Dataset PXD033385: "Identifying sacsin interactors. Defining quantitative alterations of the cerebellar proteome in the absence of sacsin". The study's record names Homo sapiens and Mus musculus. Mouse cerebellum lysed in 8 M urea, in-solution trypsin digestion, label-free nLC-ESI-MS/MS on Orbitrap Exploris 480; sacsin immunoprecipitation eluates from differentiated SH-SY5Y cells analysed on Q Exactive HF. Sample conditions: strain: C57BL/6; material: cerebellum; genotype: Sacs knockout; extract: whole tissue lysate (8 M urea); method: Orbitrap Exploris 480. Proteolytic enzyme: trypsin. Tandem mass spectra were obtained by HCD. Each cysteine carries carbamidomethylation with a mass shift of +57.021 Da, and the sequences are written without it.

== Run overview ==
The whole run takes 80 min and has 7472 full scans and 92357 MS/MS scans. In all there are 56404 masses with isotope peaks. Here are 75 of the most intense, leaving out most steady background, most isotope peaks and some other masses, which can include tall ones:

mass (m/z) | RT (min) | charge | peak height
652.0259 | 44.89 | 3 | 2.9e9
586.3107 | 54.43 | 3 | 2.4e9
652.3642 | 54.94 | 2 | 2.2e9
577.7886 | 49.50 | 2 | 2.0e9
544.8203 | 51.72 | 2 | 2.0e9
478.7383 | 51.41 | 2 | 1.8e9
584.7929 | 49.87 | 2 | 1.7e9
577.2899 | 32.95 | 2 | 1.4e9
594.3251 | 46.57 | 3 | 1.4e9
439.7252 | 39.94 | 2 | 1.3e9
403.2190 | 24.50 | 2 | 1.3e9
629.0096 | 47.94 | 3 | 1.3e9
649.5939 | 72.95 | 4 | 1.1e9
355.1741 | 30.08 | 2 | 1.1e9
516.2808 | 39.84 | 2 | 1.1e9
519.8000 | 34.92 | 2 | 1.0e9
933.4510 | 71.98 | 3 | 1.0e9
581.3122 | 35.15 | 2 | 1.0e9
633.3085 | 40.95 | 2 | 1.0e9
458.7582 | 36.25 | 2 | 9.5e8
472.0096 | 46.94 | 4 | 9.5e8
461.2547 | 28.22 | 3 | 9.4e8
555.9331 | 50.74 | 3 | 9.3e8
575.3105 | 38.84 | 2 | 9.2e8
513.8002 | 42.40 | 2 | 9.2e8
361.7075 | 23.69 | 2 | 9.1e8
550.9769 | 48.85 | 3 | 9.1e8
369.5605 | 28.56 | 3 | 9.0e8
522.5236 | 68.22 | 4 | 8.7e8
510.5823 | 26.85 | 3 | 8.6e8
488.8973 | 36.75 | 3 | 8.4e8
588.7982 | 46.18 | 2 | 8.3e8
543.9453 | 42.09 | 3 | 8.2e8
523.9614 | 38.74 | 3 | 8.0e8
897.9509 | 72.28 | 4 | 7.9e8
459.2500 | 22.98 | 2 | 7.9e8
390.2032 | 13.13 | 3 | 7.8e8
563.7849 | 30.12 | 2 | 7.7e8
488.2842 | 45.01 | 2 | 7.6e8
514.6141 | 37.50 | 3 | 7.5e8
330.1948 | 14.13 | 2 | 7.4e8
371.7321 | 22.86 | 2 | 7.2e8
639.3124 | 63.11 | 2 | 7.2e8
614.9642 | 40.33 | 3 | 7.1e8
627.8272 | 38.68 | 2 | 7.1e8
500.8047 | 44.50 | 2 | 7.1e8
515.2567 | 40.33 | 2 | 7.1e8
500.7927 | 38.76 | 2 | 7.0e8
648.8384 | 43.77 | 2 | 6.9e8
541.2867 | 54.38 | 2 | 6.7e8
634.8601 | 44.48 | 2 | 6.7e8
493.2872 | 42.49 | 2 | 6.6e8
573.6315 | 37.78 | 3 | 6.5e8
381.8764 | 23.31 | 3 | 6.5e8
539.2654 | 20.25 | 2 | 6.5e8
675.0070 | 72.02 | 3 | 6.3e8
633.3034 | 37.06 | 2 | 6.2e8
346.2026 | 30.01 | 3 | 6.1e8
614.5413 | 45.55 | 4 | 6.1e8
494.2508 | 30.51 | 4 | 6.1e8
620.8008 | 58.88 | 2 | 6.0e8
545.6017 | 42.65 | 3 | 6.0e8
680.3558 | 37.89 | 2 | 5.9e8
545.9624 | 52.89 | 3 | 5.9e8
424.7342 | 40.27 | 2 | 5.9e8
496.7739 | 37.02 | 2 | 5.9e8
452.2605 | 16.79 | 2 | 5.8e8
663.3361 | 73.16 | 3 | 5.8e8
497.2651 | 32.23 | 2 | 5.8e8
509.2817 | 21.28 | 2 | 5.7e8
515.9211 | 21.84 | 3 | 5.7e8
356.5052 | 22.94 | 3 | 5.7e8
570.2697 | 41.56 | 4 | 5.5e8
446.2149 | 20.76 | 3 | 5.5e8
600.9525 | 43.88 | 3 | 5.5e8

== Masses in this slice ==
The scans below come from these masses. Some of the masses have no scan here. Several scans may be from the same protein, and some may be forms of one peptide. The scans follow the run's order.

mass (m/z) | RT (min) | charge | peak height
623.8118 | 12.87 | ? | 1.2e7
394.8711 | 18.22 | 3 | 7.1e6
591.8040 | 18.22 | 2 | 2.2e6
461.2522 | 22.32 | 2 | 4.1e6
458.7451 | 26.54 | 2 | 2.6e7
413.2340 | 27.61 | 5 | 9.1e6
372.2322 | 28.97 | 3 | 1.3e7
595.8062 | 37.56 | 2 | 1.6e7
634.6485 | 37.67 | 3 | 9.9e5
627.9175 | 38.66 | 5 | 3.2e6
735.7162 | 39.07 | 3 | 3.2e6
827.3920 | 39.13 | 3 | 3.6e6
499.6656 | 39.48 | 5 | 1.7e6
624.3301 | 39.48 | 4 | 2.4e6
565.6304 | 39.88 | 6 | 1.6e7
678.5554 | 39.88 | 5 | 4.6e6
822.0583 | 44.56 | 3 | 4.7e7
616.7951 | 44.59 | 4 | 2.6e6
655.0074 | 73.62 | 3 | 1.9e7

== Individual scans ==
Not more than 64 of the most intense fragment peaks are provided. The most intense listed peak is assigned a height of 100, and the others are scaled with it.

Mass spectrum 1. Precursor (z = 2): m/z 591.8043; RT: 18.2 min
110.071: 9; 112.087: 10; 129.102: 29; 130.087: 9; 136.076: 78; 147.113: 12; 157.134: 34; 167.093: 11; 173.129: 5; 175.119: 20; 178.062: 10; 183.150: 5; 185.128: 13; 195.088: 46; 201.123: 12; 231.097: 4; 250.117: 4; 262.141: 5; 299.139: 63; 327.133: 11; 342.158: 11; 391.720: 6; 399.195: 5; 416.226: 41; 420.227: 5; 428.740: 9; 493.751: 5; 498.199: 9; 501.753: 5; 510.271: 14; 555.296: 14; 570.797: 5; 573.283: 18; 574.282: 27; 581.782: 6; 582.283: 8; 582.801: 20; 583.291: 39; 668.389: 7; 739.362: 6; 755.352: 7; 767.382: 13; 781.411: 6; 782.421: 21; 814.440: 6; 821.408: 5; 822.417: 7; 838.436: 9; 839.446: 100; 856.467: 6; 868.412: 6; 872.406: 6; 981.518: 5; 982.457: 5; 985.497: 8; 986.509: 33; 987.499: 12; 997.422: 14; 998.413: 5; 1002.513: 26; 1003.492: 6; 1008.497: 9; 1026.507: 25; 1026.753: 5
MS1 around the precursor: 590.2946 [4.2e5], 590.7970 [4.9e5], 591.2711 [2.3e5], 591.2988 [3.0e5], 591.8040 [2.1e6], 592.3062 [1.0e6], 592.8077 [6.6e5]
Proposed peptides: {"YYGNIRPSGR": "strong, 95%"}
Ions assigned: [(839.446, "y(8)-NH3"), (136.076, "Imm-Y"), (299.139, "a(2)"), (416.226, "y(4)"), (583.291, "prec-NH3^2"), (1002.513, "y(9)-NH3"), (782.421, "y(7)-NH3"), (582.801, "prec-H2O^2"), (175.119, "y(1)"), (510.271, "y(9)^2"), (555.296, "y(5)-NH3"), (767.382, "b(6)"), (327.133, "b(2)"), (112.087, "Imm-R-NH3"), (1008.497, "b(9)"), (428.740, "y(8)^2"), (498.199, "b(4)"), (668.389, "y(6)-NH3"), (856.467, "y(8)"), (391.720, "y(7)-NH3^2"), (399.195, "y(4)-NH3"), (420.227, "y(8)-NH3^2"), (501.753, "y(9)-NH3^2")]

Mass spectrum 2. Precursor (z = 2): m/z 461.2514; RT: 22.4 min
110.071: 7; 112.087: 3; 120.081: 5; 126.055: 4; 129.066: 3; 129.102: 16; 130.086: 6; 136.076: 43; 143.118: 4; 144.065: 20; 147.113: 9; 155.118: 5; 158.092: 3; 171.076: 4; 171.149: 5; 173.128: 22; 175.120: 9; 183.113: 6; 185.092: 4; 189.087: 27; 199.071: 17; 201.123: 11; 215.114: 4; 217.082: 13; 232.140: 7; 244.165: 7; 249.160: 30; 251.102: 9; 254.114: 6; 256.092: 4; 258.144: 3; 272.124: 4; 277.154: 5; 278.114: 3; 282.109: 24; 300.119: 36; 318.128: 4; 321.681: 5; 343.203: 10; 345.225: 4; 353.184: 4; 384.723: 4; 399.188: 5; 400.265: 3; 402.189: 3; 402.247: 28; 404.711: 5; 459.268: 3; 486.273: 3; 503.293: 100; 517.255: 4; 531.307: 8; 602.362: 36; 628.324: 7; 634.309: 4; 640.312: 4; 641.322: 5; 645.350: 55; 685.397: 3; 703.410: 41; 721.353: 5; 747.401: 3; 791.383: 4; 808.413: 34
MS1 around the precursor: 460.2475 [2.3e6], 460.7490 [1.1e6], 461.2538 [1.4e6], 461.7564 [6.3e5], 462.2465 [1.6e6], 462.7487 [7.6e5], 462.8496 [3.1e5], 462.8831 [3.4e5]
Proposed peptides: {"LYNMRPK": "very strong, 99%"}
Ions assigned: [(645.350, "y(5)"), (136.076, "Imm-Y"), (808.413, "y(6)"), (249.160, "a(2)"), (129.102, "y(1)-H2O"), (147.113, "y(1)"), (531.307, "y(4)"), (244.165, "y(2)"), (628.324, "y(5)-NH3"), (130.086, "y(1)-NH3"), (404.711, "y(6)^2"), (277.154, "b(2)"), (791.383, "y(6)-NH3"), (402.189, "int(NMR)"), (400.265, "y(3)"), (112.087, "Imm-R-NH3")]

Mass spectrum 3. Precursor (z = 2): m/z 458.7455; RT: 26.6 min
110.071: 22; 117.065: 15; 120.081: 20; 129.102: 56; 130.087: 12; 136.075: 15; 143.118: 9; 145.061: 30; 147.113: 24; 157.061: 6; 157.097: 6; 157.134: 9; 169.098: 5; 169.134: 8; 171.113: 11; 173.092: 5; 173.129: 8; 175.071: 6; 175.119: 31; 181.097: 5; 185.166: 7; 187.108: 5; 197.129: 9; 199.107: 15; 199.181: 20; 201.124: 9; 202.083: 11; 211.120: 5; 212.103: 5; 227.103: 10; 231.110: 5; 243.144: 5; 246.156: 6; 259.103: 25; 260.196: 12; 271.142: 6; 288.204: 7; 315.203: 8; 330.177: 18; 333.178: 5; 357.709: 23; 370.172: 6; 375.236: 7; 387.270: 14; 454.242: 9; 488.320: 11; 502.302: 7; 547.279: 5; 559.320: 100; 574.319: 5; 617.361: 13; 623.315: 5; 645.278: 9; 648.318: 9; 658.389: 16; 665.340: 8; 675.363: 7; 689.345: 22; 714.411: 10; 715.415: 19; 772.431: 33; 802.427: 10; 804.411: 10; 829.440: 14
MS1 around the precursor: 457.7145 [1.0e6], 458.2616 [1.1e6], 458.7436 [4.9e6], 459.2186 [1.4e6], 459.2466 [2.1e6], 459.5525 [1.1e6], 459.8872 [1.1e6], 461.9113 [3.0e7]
Proposed peptides: {"SGGGVGDVLR": "very strong, 99%"}
Ions assigned: [(559.320, "y(5)"), (772.431, "y(8)"), (175.119, "y(1)"), (145.061, "b(2)"), (259.103, "b(4)"), (715.415, "y(7)"), (658.389, "y(6)"), (117.065, "a(2)"), (387.270, "y(3)"), (202.083, "b(3)"), (502.302, "y(4)"), (288.204, "y(2)"), (271.142, "int(GGGV)"), (231.110, "a(4)")]

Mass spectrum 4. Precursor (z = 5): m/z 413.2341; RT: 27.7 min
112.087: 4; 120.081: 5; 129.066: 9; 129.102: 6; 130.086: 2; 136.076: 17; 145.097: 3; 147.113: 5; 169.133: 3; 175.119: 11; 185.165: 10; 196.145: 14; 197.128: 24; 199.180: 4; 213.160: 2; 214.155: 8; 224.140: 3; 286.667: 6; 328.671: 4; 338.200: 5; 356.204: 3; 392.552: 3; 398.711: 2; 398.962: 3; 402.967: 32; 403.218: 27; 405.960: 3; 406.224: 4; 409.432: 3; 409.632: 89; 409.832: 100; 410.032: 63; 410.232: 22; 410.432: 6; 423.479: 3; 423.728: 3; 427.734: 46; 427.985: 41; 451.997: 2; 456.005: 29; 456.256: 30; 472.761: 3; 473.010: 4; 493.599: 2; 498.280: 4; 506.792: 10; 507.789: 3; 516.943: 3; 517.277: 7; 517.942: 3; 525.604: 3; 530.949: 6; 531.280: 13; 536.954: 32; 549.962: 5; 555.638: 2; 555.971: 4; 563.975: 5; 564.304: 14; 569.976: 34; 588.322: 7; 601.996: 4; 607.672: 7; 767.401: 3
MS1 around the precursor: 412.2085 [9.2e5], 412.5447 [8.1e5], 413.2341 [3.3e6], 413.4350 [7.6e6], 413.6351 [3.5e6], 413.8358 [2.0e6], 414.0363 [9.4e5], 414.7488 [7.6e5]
Proposed peptides: {"QILVNRYYGNIRPSGRR": "very strong, 99%"}
Ions assigned: [(409.832, "prec-NH3^5"), (409.632, "prec-H2O^5"), (410.032, "prec-NH3^5 13C"), (569.976, "y(14)^3"), (536.954, "y(13)^3"), (410.232, "prec-NH3^5 13C2"), (136.076, "Imm-Y"), (175.119, "y(1)"), (185.165, "int(LV-CO)"), (506.792, "y(9)^2"), (214.155, "a(2)"), (607.672, "y(15)^3"), (517.277, "b(8)-NH3^2"), (588.322, "y(10)^2"), (286.667, "y(5)^2"), (410.432, "prec-NH3^5 13C3"), (338.200, "y(9)^3"), (498.280, "y(9)-NH3^2"), (112.087, "Imm-R-NH3"), (392.552, "y(10)^3"), (224.140, "b(2)-H2O"), (356.204, "y(6)-NH3^2"), (130.086, "y(3)^3"), (213.160, "int(LV)")]

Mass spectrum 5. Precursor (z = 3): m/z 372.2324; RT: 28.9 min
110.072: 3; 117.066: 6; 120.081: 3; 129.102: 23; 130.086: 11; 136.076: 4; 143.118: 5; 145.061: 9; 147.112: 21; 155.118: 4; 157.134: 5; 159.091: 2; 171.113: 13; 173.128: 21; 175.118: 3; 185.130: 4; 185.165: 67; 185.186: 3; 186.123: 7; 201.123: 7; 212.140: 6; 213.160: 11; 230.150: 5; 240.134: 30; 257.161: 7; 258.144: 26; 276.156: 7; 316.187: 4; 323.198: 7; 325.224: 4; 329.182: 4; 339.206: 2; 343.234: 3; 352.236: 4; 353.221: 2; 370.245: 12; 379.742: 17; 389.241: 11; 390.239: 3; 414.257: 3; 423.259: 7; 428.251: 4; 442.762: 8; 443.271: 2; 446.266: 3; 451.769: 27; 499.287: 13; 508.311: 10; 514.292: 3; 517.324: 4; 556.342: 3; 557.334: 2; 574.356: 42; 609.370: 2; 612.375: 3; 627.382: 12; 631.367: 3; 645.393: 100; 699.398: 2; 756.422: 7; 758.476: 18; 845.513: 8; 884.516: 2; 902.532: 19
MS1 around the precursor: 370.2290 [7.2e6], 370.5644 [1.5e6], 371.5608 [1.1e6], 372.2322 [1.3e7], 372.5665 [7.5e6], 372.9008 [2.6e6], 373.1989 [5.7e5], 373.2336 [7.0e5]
Proposed peptides: {"VLGSIAGKLEK": "very strong, 99%"}
Ions assigned: [(645.393, "y(6)"), (185.165, "a(2)"), (574.356, "y(5)"), (451.769, "y(9)^2"), (258.144, "y(2)-H2O"), (129.102, "y(1)-H2O"), (147.112, "y(1)"), (173.128, "int(SI-CO)"), (902.532, "y(9)"), (758.476, "y(7)"), (379.742, "y(7)^2"), (171.113, "int(LG)"), (370.245, "int(IAGK)"), (627.382, "y(6)-H2O"), (389.241, "y(3)"), (213.160, "b(2)"), (130.086, "y(1)-NH3"), (508.311, "y(10)^2"), (145.061, "int(GS)"), (845.513, "y(8)"), (442.762, "y(9)-H2O^2"), (257.161, "int(AGK)"), (276.156, "y(2)"), (186.123, "int(GK)"), (323.198, "y(6)^2"), (423.259, "y(8)^2"), (201.123, "int(SI)"), (117.066, "int(GS-CO)"), (143.118, "int(LG-CO)"), (157.134, "int(IA-CO)"), (329.182, "int(GSIA)"), (185.130, "int(IA)"), (428.251, "int(GKLE)"), (556.342, "y(5)-H2O"), (414.257, "y(8)-H2O^2"), (557.334, "y(5)-NH3"), (884.516, "y(9)-H2O"), (339.206, "b(4)-H2O")]

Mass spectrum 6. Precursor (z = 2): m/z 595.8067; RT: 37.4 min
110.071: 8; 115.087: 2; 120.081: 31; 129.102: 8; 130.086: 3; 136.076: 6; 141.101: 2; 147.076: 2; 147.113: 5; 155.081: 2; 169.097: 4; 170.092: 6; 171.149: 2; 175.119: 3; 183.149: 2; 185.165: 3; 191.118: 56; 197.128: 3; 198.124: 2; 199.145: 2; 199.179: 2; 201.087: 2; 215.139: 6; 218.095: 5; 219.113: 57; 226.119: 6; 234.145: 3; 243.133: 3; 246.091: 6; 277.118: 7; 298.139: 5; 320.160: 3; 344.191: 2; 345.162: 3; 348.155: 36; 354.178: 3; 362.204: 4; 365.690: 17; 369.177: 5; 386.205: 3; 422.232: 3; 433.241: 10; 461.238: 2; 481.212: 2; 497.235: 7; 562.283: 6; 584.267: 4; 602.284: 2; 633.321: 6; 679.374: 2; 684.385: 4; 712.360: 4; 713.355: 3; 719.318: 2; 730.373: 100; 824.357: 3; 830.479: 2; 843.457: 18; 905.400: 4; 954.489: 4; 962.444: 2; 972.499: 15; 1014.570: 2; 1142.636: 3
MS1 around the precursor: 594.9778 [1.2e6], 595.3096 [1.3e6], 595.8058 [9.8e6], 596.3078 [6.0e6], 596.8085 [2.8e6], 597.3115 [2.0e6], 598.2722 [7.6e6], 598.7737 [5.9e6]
Proposed peptides: {"AFELPAEAQSK": "very strong, 99%"}
Ions assigned: [(730.373, "y(7)"), (219.113, "b(2)"), (191.118, "a(2)"), (348.155, "b(3)"), (120.081, "Imm-F"), (843.457, "y(8)"), (365.690, "y(7)^2"), (972.499, "y(9)"), (433.241, "y(4)"), (129.102, "y(1)-H2O"), (497.235, "int(PAEAQ)"), (277.118, "int(FE)"), (633.321, "y(6)"), (562.283, "y(5)"), (215.139, "int(EL-CO)"), (298.139, "int(PAE)"), (147.113, "y(1)"), (369.177, "int(PAEA)"), (712.360, "y(7)-H2O"), (954.489, "y(9)-H2O"), (584.267, "int(PAEAQS)"), (169.097, "int(PA)"), (362.204, "y(3)"), (243.133, "int(EL)"), (130.086, "y(1)-NH3"), (234.145, "y(2)"), (320.160, "a(3)"), (422.232, "y(8)^2"), (201.087, "int(AE)"), (141.101, "int(PA-CO)"), (344.191, "y(3)-H2O"), (461.238, "b(4)")]

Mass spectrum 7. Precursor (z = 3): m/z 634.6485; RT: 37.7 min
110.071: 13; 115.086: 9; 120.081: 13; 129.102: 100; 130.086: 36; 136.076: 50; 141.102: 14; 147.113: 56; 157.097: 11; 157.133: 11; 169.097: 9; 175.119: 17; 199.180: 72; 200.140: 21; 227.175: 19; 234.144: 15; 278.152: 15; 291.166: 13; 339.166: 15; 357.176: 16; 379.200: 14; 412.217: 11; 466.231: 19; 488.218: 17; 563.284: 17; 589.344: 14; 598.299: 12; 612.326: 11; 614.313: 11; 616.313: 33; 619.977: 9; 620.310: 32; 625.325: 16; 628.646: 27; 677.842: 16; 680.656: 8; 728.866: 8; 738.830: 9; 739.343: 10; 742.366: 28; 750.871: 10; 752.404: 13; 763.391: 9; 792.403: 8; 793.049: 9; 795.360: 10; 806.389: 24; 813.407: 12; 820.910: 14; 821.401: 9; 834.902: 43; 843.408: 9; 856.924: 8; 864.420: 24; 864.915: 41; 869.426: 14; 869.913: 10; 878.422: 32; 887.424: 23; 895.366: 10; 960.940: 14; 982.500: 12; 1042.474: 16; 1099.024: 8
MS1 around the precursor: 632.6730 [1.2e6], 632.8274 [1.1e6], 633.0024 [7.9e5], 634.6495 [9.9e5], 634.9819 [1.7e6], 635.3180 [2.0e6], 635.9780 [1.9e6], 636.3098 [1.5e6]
Proposed peptides: {"[Carbamyl]-LRIYYTTERDEQGSK": "moderate, 80%", "other": "very weak, 20%"}
Ions assigned: [(129.102, "a(1)"), (147.113, "y(1)"), (136.076, "Imm-Y"), (834.902, "b(13)^2"), (864.915, "y(14)-NH3^2"), (130.086, "y(1)-NH3"), (878.422, "b(14)^2"), (742.366, "b(11)^2"), (628.646, "prec-H2O^3"), (806.389, "b(12)^2"), (864.420, "y(14)-H2O^2"), (677.842, "b(10)^2"), (234.144, "y(2)"), (589.344, "b(4)"), (291.166, "y(3)"), (752.404, "b(5)"), (157.097, "b(1)"), (869.913, "b(14)-NH3^2"), (738.830, "y(12)^2")]

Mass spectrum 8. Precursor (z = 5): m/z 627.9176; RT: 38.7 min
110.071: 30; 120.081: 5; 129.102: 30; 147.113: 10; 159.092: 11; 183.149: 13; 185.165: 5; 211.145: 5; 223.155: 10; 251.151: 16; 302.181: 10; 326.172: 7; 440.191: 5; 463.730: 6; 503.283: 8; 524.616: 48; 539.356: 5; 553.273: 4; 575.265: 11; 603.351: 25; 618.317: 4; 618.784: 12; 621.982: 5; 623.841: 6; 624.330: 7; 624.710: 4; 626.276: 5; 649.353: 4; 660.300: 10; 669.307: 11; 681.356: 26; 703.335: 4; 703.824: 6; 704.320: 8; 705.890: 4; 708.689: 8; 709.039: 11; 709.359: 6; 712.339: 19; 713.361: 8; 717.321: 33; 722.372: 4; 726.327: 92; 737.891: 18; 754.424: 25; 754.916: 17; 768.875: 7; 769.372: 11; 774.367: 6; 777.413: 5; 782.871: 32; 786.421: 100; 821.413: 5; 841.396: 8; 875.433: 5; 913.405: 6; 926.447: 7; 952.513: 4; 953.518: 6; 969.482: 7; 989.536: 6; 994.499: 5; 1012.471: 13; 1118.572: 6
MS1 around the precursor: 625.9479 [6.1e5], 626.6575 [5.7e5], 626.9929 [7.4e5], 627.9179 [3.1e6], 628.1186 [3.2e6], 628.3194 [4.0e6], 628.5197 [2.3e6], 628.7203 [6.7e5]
Proposed peptides: {"HLCTNTWVHSTNIPIDKEEEKPVM[Oxidation]LK": "very strong, 99%"}
Ions assigned: [(786.421, "y(13)^2"), (726.327, "b(12)^2"), (524.616, "y(13)^3"), (717.321, "b(12)-H2O^2"), (782.871, "b(13)^2"), (110.071, "Imm-H"), (129.102, "y(1)-H2O"), (681.356, "y(11)^2"), (603.351, "y(5)"), (754.424, "y(13)-CH4SO^2"), (737.891, "y(12)^2"), (251.151, "b(2)"), (183.149, "int(IP-CO)"), (1012.471, "b(8)"), (618.784, "b(10)^2"), (159.092, "Imm-W"), (575.265, "b(9)^2"), (669.307, "b(11)^2"), (660.300, "b(11)-H2O^2"), (223.155, "a(2)"), (147.113, "y(1)"), (302.181, "y(5)^2"), (326.172, "int(PID)"), (623.841, "y(10)^2"), (774.367, "b(13)-NH3^2"), (989.536, "y(8)"), (913.405, "b(7)"), (1118.572, "y(9)"), (539.356, "y(5)-CH4SO"), (777.413, "y(13)-H2O^2"), (440.191, "int(HSTN)"), (626.276, "b(5)"), (211.145, "int(IP)"), (649.353, "y(11)-CH4SO^2")]

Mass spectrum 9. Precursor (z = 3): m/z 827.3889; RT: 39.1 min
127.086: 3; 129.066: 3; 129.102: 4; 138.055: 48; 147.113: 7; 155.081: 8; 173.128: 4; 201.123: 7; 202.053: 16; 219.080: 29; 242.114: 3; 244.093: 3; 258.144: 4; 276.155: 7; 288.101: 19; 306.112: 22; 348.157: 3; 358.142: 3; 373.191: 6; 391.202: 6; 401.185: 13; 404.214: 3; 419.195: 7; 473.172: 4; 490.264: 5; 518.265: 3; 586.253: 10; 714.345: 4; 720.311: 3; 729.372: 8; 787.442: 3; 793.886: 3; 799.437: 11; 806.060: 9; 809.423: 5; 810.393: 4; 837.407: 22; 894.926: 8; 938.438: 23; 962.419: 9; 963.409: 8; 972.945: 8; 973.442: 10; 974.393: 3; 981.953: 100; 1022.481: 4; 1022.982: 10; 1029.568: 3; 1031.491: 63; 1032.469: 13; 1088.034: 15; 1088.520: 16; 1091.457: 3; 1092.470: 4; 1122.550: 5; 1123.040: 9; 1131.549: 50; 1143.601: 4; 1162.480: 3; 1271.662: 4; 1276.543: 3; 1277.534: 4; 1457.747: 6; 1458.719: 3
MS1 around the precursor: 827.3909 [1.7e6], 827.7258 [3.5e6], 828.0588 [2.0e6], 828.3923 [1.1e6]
Proposed peptides: {"AM[Oxidation]SLVSSDSEGEQNELRNLQEK": "very strong, 99%"}
Ions assigned: [(981.953, "y(17)^2"), (1031.491, "y(18)^2"), (1131.549, "y(20)^2"), (219.080, "b(2)"), (938.438, "y(16)^2"), (306.112, "b(3)"), (837.407, "y(14)^2"), (288.101, "b(3)-H2O"), (1088.034, "y(19)^2"), (401.185, "b(4)-H2O"), (973.442, "y(17)-H2O^2 13C"), (1022.982, "y(18)-NH3^2"), (1123.040, "y(20)-NH3^2"), (806.060, "prec-CH4SO^3"), (729.372, "y(12)^2"), (894.926, "y(15)^2"), (972.945, "y(17)-H2O^2"), (155.081, "b(2)-CH4SO"), (419.195, "b(4)"), (147.113, "y(1)"), (276.155, "y(2)"), (201.123, "int(SL)"), (1457.747, "y(12)"), (391.202, "a(4)"), (1122.550, "y(20)-H2O^2"), (1022.481, "y(18)-H2O^2"), (129.102, "y(1)-H2O"), (1143.601, "y(9)"), (258.144, "y(2)-H2O"), (1271.662, "y(10)"), (173.128, "int(SL-CO)"), (1029.568, "y(8)"), (404.214, "y(3)"), (518.265, "b(5)"), (242.114, "b(3)-CH4SO"), (793.886, "y(13)^2"), (348.157, "int(M[Oxidation]SL)"), (787.442, "y(6)"), (244.093, "int(NE)")]

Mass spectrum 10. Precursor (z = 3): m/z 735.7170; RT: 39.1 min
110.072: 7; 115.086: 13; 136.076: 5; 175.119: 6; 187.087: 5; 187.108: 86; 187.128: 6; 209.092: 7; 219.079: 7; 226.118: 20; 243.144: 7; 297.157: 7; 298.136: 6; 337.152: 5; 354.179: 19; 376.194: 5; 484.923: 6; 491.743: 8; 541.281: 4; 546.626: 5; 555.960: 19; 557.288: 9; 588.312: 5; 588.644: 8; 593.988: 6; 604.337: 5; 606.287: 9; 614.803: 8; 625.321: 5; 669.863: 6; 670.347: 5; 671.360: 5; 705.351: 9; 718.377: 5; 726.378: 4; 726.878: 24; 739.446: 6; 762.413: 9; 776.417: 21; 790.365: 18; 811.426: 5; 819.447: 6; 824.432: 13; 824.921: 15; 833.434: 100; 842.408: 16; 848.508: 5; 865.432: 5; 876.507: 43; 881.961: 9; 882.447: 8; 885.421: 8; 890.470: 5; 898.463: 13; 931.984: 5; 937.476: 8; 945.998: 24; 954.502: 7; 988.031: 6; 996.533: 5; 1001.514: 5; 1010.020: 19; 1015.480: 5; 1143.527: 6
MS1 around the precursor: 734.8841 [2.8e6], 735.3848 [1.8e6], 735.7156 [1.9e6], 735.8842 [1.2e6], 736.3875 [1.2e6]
Proposed peptides: {"Q[Deamidated]RIGLLGHPPHMNVNPQQPA": "strong, 85%", "other": "very weak, 15%"}
Ions assigned: [(833.434, "b(15)^2"), (187.108, "y(2)"), (876.507, "b(8)"), (945.998, "b(17)^2"), (726.878, "b(13)^2"), (776.417, "b(14)^2"), (226.118, "int(PQ)"), (354.179, "int(PQQ)"), (1010.020, "b(18)^2"), (824.921, "b(15)-NH3^2"), (824.432, "b(15)-H2O^2"), (881.961, "b(16)^2"), (937.476, "b(17)-NH3^2"), (110.072, "Imm-H"), (297.157, "y(3)-H2O"), (669.863, "b(12)^2"), (739.446, "b(7)"), (298.136, "y(3)-NH3"), (604.337, "b(11)^2"), (848.508, "a(8)"), (1001.514, "b(18)-NH3^2")]

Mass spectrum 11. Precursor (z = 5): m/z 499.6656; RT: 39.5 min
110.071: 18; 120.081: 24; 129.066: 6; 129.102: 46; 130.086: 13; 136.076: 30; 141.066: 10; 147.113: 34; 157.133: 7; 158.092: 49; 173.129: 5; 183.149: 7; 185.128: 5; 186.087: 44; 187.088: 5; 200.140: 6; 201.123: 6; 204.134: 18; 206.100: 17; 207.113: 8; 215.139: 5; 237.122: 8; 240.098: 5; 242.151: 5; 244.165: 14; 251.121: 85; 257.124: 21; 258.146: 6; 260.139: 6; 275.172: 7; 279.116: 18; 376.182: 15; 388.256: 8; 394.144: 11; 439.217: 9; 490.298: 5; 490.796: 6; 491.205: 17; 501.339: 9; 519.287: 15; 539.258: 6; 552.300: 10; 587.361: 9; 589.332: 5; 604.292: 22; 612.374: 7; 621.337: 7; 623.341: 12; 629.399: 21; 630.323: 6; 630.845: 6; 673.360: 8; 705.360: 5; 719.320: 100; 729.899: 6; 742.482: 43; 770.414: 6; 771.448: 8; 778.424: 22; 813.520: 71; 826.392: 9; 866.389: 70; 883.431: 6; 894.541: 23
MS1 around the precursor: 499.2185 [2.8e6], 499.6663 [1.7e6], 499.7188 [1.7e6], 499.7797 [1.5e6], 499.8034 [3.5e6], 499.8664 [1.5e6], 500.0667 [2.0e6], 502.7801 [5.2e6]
Proposed peptides: {"TWVHSTNIPIDKEEEKPVMLK": "strong, 90%"}
Ions assigned: [(129.102, "y(1)-H2O"), (147.113, "y(1)"), (778.424, "y(13)^2"), (110.071, "Imm-H"), (519.287, "y(13)^3"), (130.086, "y(1)-NH3"), (826.392, "b(7)"), (587.361, "y(5)"), (673.360, "y(11)^2"), (260.139, "a(2)"), (729.899, "y(12)^2"), (490.298, "y(4)")]

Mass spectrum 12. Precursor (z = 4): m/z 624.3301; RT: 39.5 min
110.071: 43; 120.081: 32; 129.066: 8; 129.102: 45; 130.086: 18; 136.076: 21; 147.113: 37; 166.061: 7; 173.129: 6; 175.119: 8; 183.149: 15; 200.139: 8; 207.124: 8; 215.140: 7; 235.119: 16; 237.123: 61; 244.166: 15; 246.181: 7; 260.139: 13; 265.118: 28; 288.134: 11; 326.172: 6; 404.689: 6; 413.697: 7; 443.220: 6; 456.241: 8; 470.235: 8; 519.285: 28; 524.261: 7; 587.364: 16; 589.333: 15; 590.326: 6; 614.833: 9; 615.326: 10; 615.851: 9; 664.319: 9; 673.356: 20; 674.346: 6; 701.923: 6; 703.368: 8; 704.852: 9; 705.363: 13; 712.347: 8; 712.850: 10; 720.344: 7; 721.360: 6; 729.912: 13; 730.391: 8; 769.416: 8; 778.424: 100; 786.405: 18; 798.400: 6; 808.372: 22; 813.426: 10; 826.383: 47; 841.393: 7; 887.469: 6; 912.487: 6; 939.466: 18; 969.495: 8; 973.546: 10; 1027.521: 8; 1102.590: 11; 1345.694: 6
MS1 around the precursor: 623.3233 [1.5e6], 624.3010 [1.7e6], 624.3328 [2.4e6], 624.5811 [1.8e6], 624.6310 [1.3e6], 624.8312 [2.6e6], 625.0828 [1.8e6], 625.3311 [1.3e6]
The same neutral mass as scan 11, in a different charge state and at about the same time. The peaks in common include scan 11's b(7), y(1), y(5), y(11)^2, y(13)^2 and y(13)^3.
Proposed peptides: {"TWVHSTNIPIDKEEEKPVMLK": "very strong, 99%"}
Ions assigned: [(778.424, "y(13)^2"), (826.383, "b(7)"), (129.102, "y(1)-H2O"), (110.071, "Imm-H"), (147.113, "y(1)"), (519.285, "y(13)^3"), (808.372, "b(7)-H2O"), (673.356, "y(11)^2"), (130.086, "y(1)-NH3"), (939.466, "b(8)"), (587.364, "y(5)"), (260.139, "a(2)"), (288.134, "b(2)"), (1102.590, "y(9)"), (973.546, "y(8)"), (615.851, "y(10)^2"), (712.347, "b(6)"), (703.368, "y(18)^3"), (769.416, "y(13)-H2O^2"), (470.235, "b(8)^2"), (524.261, "b(4)"), (413.697, "b(7)^2"), (1345.694, "y(11)"), (326.172, "int(PID)"), (404.689, "b(7)-H2O^2")]

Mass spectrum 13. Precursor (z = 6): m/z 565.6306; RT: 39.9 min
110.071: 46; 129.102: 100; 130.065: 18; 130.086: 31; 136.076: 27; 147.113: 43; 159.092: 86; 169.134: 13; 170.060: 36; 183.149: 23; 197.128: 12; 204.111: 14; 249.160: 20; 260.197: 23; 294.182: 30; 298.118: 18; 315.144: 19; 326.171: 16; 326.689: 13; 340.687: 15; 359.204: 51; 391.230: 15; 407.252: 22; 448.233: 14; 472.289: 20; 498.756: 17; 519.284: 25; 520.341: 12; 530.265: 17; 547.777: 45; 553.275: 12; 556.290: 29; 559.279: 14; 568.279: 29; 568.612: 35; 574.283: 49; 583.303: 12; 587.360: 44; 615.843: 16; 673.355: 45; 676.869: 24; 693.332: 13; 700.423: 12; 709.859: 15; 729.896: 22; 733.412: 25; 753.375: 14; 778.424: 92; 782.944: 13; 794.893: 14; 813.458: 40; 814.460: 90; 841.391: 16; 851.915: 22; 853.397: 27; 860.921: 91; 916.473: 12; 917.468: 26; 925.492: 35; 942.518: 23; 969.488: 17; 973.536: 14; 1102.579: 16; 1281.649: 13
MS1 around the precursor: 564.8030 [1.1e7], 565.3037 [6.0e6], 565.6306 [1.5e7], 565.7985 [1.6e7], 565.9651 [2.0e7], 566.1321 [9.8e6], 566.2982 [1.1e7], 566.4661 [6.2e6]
Compared with scan 11, this peptide measures about 894.45 Da heavier. Shared peaks include scan 11's y(1), y(5), y(11)^2, y(12)^2, y(13)^2 and y(13)^3.
Proposed peptides: {"LRHLCTNTWVHSTNIPIDKEEEKPVMLK": "very strong, 99%"}
Ions assigned: [(129.102, "y(1)-H2O"), (778.424, "y(13)^2"), (860.921, "b(14)^2"), (159.092, "Imm-W"), (574.283, "b(14)^3"), (110.071, "Imm-H"), (673.355, "y(11)^2"), (587.360, "y(5)"), (147.113, "y(1)"), (130.086, "y(1)-NH3"), (294.182, "y(5)^2"), (917.468, "b(15)^2"), (519.284, "y(13)^3"), (260.197, "y(2)"), (942.518, "y(16)^2"), (407.252, "b(3)"), (729.896, "y(12)^2"), (851.915, "b(14)-H2O^2"), (498.756, "b(8)^2"), (1102.579, "y(9)"), (615.843, "y(10)^2"), (326.171, "int(PID)"), (340.687, "b(5)^2"), (709.859, "b(11)^2"), (448.233, "b(7)^2"), (753.375, "b(12)^2"), (973.536, "y(8)"), (794.893, "b(13)-H2O^2"), (169.134, "int(PV-CO)"), (1281.649, "b(10)"), (197.128, "int(PV)")]

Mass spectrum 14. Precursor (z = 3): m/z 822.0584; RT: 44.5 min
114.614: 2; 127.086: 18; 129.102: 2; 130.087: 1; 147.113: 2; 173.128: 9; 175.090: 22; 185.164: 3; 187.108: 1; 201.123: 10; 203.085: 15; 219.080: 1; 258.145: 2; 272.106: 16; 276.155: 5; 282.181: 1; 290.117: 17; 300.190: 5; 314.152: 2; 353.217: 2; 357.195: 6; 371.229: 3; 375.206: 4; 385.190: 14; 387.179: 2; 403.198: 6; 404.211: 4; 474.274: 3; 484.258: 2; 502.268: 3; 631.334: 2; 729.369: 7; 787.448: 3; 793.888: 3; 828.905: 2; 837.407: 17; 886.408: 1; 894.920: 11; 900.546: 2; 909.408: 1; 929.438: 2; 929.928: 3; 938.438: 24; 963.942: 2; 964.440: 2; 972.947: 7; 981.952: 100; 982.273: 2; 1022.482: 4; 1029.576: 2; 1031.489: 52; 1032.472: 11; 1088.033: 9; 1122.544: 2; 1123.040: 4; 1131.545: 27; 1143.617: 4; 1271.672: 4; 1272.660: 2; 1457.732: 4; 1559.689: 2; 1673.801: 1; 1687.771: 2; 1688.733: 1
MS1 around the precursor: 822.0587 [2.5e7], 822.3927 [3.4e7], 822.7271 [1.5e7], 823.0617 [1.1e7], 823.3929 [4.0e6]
Compared with scan 9, the neutral mass is about 15.99 Da lighter. Recurring here: scan 9's y(13)^2, y(14)^2, y(15)^2, y(16)^2, y(17)^2, y(18)^2, y(19)^2 and y(20)^2. Moved by the same mass: that scan's b(2) to 203.085, b(3) to 290.117, b(4) to 403.198, b(5) to 502.268.
Proposed peptides: {"AMSLVSSDSEGEQNELRNLQEK": "very strong, 99%"}
Ions assigned: [(981.952, "y(17)^2"), (1031.489, "y(18)^2"), (1131.545, "y(20)^2"), (938.438, "y(16)^2"), (175.090, "a(2)"), (290.117, "b(3)"), (837.407, "y(14)^2"), (272.106, "b(3)-H2O"), (203.085, "b(2)"), (385.190, "b(4)-H2O"), (894.920, "y(15)^2"), (201.123, "int(SL)"), (1088.033, "y(19)^2"), (173.128, "int(SL-CO)"), (729.369, "y(12)^2"), (972.947, "y(17)-H2O^2"), (403.198, "b(4)"), (276.155, "y(2)"), (300.190, "int(SLV)"), (1457.732, "y(12)"), (375.206, "a(4)"), (404.211, "y(3)"), (1143.617, "y(9)"), (1123.040, "y(20)-NH3^2"), (1271.672, "y(10)"), (793.888, "y(13)^2"), (929.928, "y(16)-NH3^2"), (502.268, "b(5)"), (787.448, "y(6)"), (474.274, "a(5)"), (258.145, "y(2)-H2O"), (1122.544, "y(20)-H2O^2"), (147.113, "y(1)"), (129.102, "y(1)-H2O"), (929.438, "y(16)-H2O^2"), (484.258, "b(5)-H2O"), (631.334, "y(5)"), (1029.576, "y(8)"), (886.408, "y(15)-NH3^2"), (282.181, "int(SLV-H2O)"), (187.108, "int(VS)"), (219.080, "int(MS)"), (130.087, "y(1)-NH3"), (1673.801, "y(14)")]

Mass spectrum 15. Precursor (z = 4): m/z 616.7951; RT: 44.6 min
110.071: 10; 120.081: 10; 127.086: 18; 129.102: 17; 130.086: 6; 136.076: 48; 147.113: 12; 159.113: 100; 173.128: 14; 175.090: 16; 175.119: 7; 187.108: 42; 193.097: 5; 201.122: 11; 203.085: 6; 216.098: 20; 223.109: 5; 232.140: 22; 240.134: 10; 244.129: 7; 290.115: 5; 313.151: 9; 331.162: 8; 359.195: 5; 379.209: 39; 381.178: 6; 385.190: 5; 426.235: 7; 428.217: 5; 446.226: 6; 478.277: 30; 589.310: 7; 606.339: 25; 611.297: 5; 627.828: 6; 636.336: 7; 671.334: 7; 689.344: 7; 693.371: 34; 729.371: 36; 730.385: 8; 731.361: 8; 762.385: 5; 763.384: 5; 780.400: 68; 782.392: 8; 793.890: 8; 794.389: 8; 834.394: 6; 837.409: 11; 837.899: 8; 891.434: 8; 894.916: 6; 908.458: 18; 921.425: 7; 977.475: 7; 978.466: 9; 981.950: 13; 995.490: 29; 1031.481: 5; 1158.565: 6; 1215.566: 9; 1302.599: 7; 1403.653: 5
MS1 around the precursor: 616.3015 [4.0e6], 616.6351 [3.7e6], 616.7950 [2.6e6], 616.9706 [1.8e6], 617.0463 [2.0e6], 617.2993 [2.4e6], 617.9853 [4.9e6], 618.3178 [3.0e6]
Same neutral mass as scan 14, at another charge and at about the same time. Shared peaks include that scan's b(3), y(1), y(12)^2, y(13)^2, y(14)^2, y(15)^2, y(17)^2 and y(18)^2.
Proposed peptides: {"AMSLVSSDSEGEQNELRNLQEK": "very strong, 99%"}
Ions assigned: [(729.371, "y(12)^2"), (129.102, "y(1)-H2O"), (175.090, "a(2)"), (981.950, "y(17)^2"), (147.113, "y(1)"), (837.409, "y(14)^2"), (794.389, "y(13)^2 13C"), (793.890, "y(13)^2"), (636.336, "y(10)^2"), (589.310, "b(6)"), (203.085, "b(2)"), (130.086, "y(1)-NH3"), (627.828, "y(10)-NH3^2"), (894.916, "y(15)^2"), (290.115, "b(3)"), (1031.481, "y(18)^2"), (385.190, "b(4)-H2O")]

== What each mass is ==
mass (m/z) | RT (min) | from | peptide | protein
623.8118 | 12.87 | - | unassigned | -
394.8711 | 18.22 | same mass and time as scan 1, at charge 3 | YYGNIRPSGR | Itpr1
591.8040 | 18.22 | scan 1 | YYGNIRPSGR | Itpr1
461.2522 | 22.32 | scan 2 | LYNMRPK | Itpr1
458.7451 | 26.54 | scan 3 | SGGGVGDVLR | Itpr1
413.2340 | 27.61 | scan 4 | QILVNRYYGNIRPSGRR | Itpr1
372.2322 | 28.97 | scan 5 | VLGSIAGKLEK | Itpr1
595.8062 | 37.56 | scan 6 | AFELPAEAQSK | Pdhb
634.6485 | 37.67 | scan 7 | [Carbamyl]-LRIYYTTERDEQGSK (uncertain) | Itpr1, if the peptide is right
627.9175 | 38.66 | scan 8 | HLCTNTWVHSTNIPIDKEEEKPVM[Oxidation]LK | Itpr1
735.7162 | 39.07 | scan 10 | Q[Deamidated]RIGLLGHPPHMNVNPQQPA | Itpr1
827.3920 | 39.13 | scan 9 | AM[Oxidation]SLVSSDSEGEQNELRNLQEK | Itpr1
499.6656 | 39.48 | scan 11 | TWVHSTNIPIDKEEEKPVMLK | Itpr1
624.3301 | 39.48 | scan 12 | TWVHSTNIPIDKEEEKPVMLK | Itpr1
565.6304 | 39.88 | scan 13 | LRHLCTNTWVHSTNIPIDKEEEKPVMLK | Itpr1
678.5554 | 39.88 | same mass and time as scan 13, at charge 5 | LRHLCTNTWVHSTNIPIDKEEEKPVMLK | Itpr1
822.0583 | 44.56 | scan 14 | AMSLVSSDSEGEQNELRNLQEK | Itpr1
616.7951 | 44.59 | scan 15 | AMSLVSSDSEGEQNELRNLQEK | Itpr1
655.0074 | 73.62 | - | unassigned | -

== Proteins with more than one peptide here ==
- Scans 1, 2, 3, 4, 5, 8, 9, 10, 11, 12, 13, 14 and 15: 10 peptides of Inositol 1,4,5-trisphosphate-gated calcium channel ITPR1 (Itpr1, P11881). These scans cover residues 390-417, 452-462, 1737-1753, 2112-2118, 2544-2553, 2679-2700 and 2730-2749 of its 2749 residues. Scan 7 may belong here too.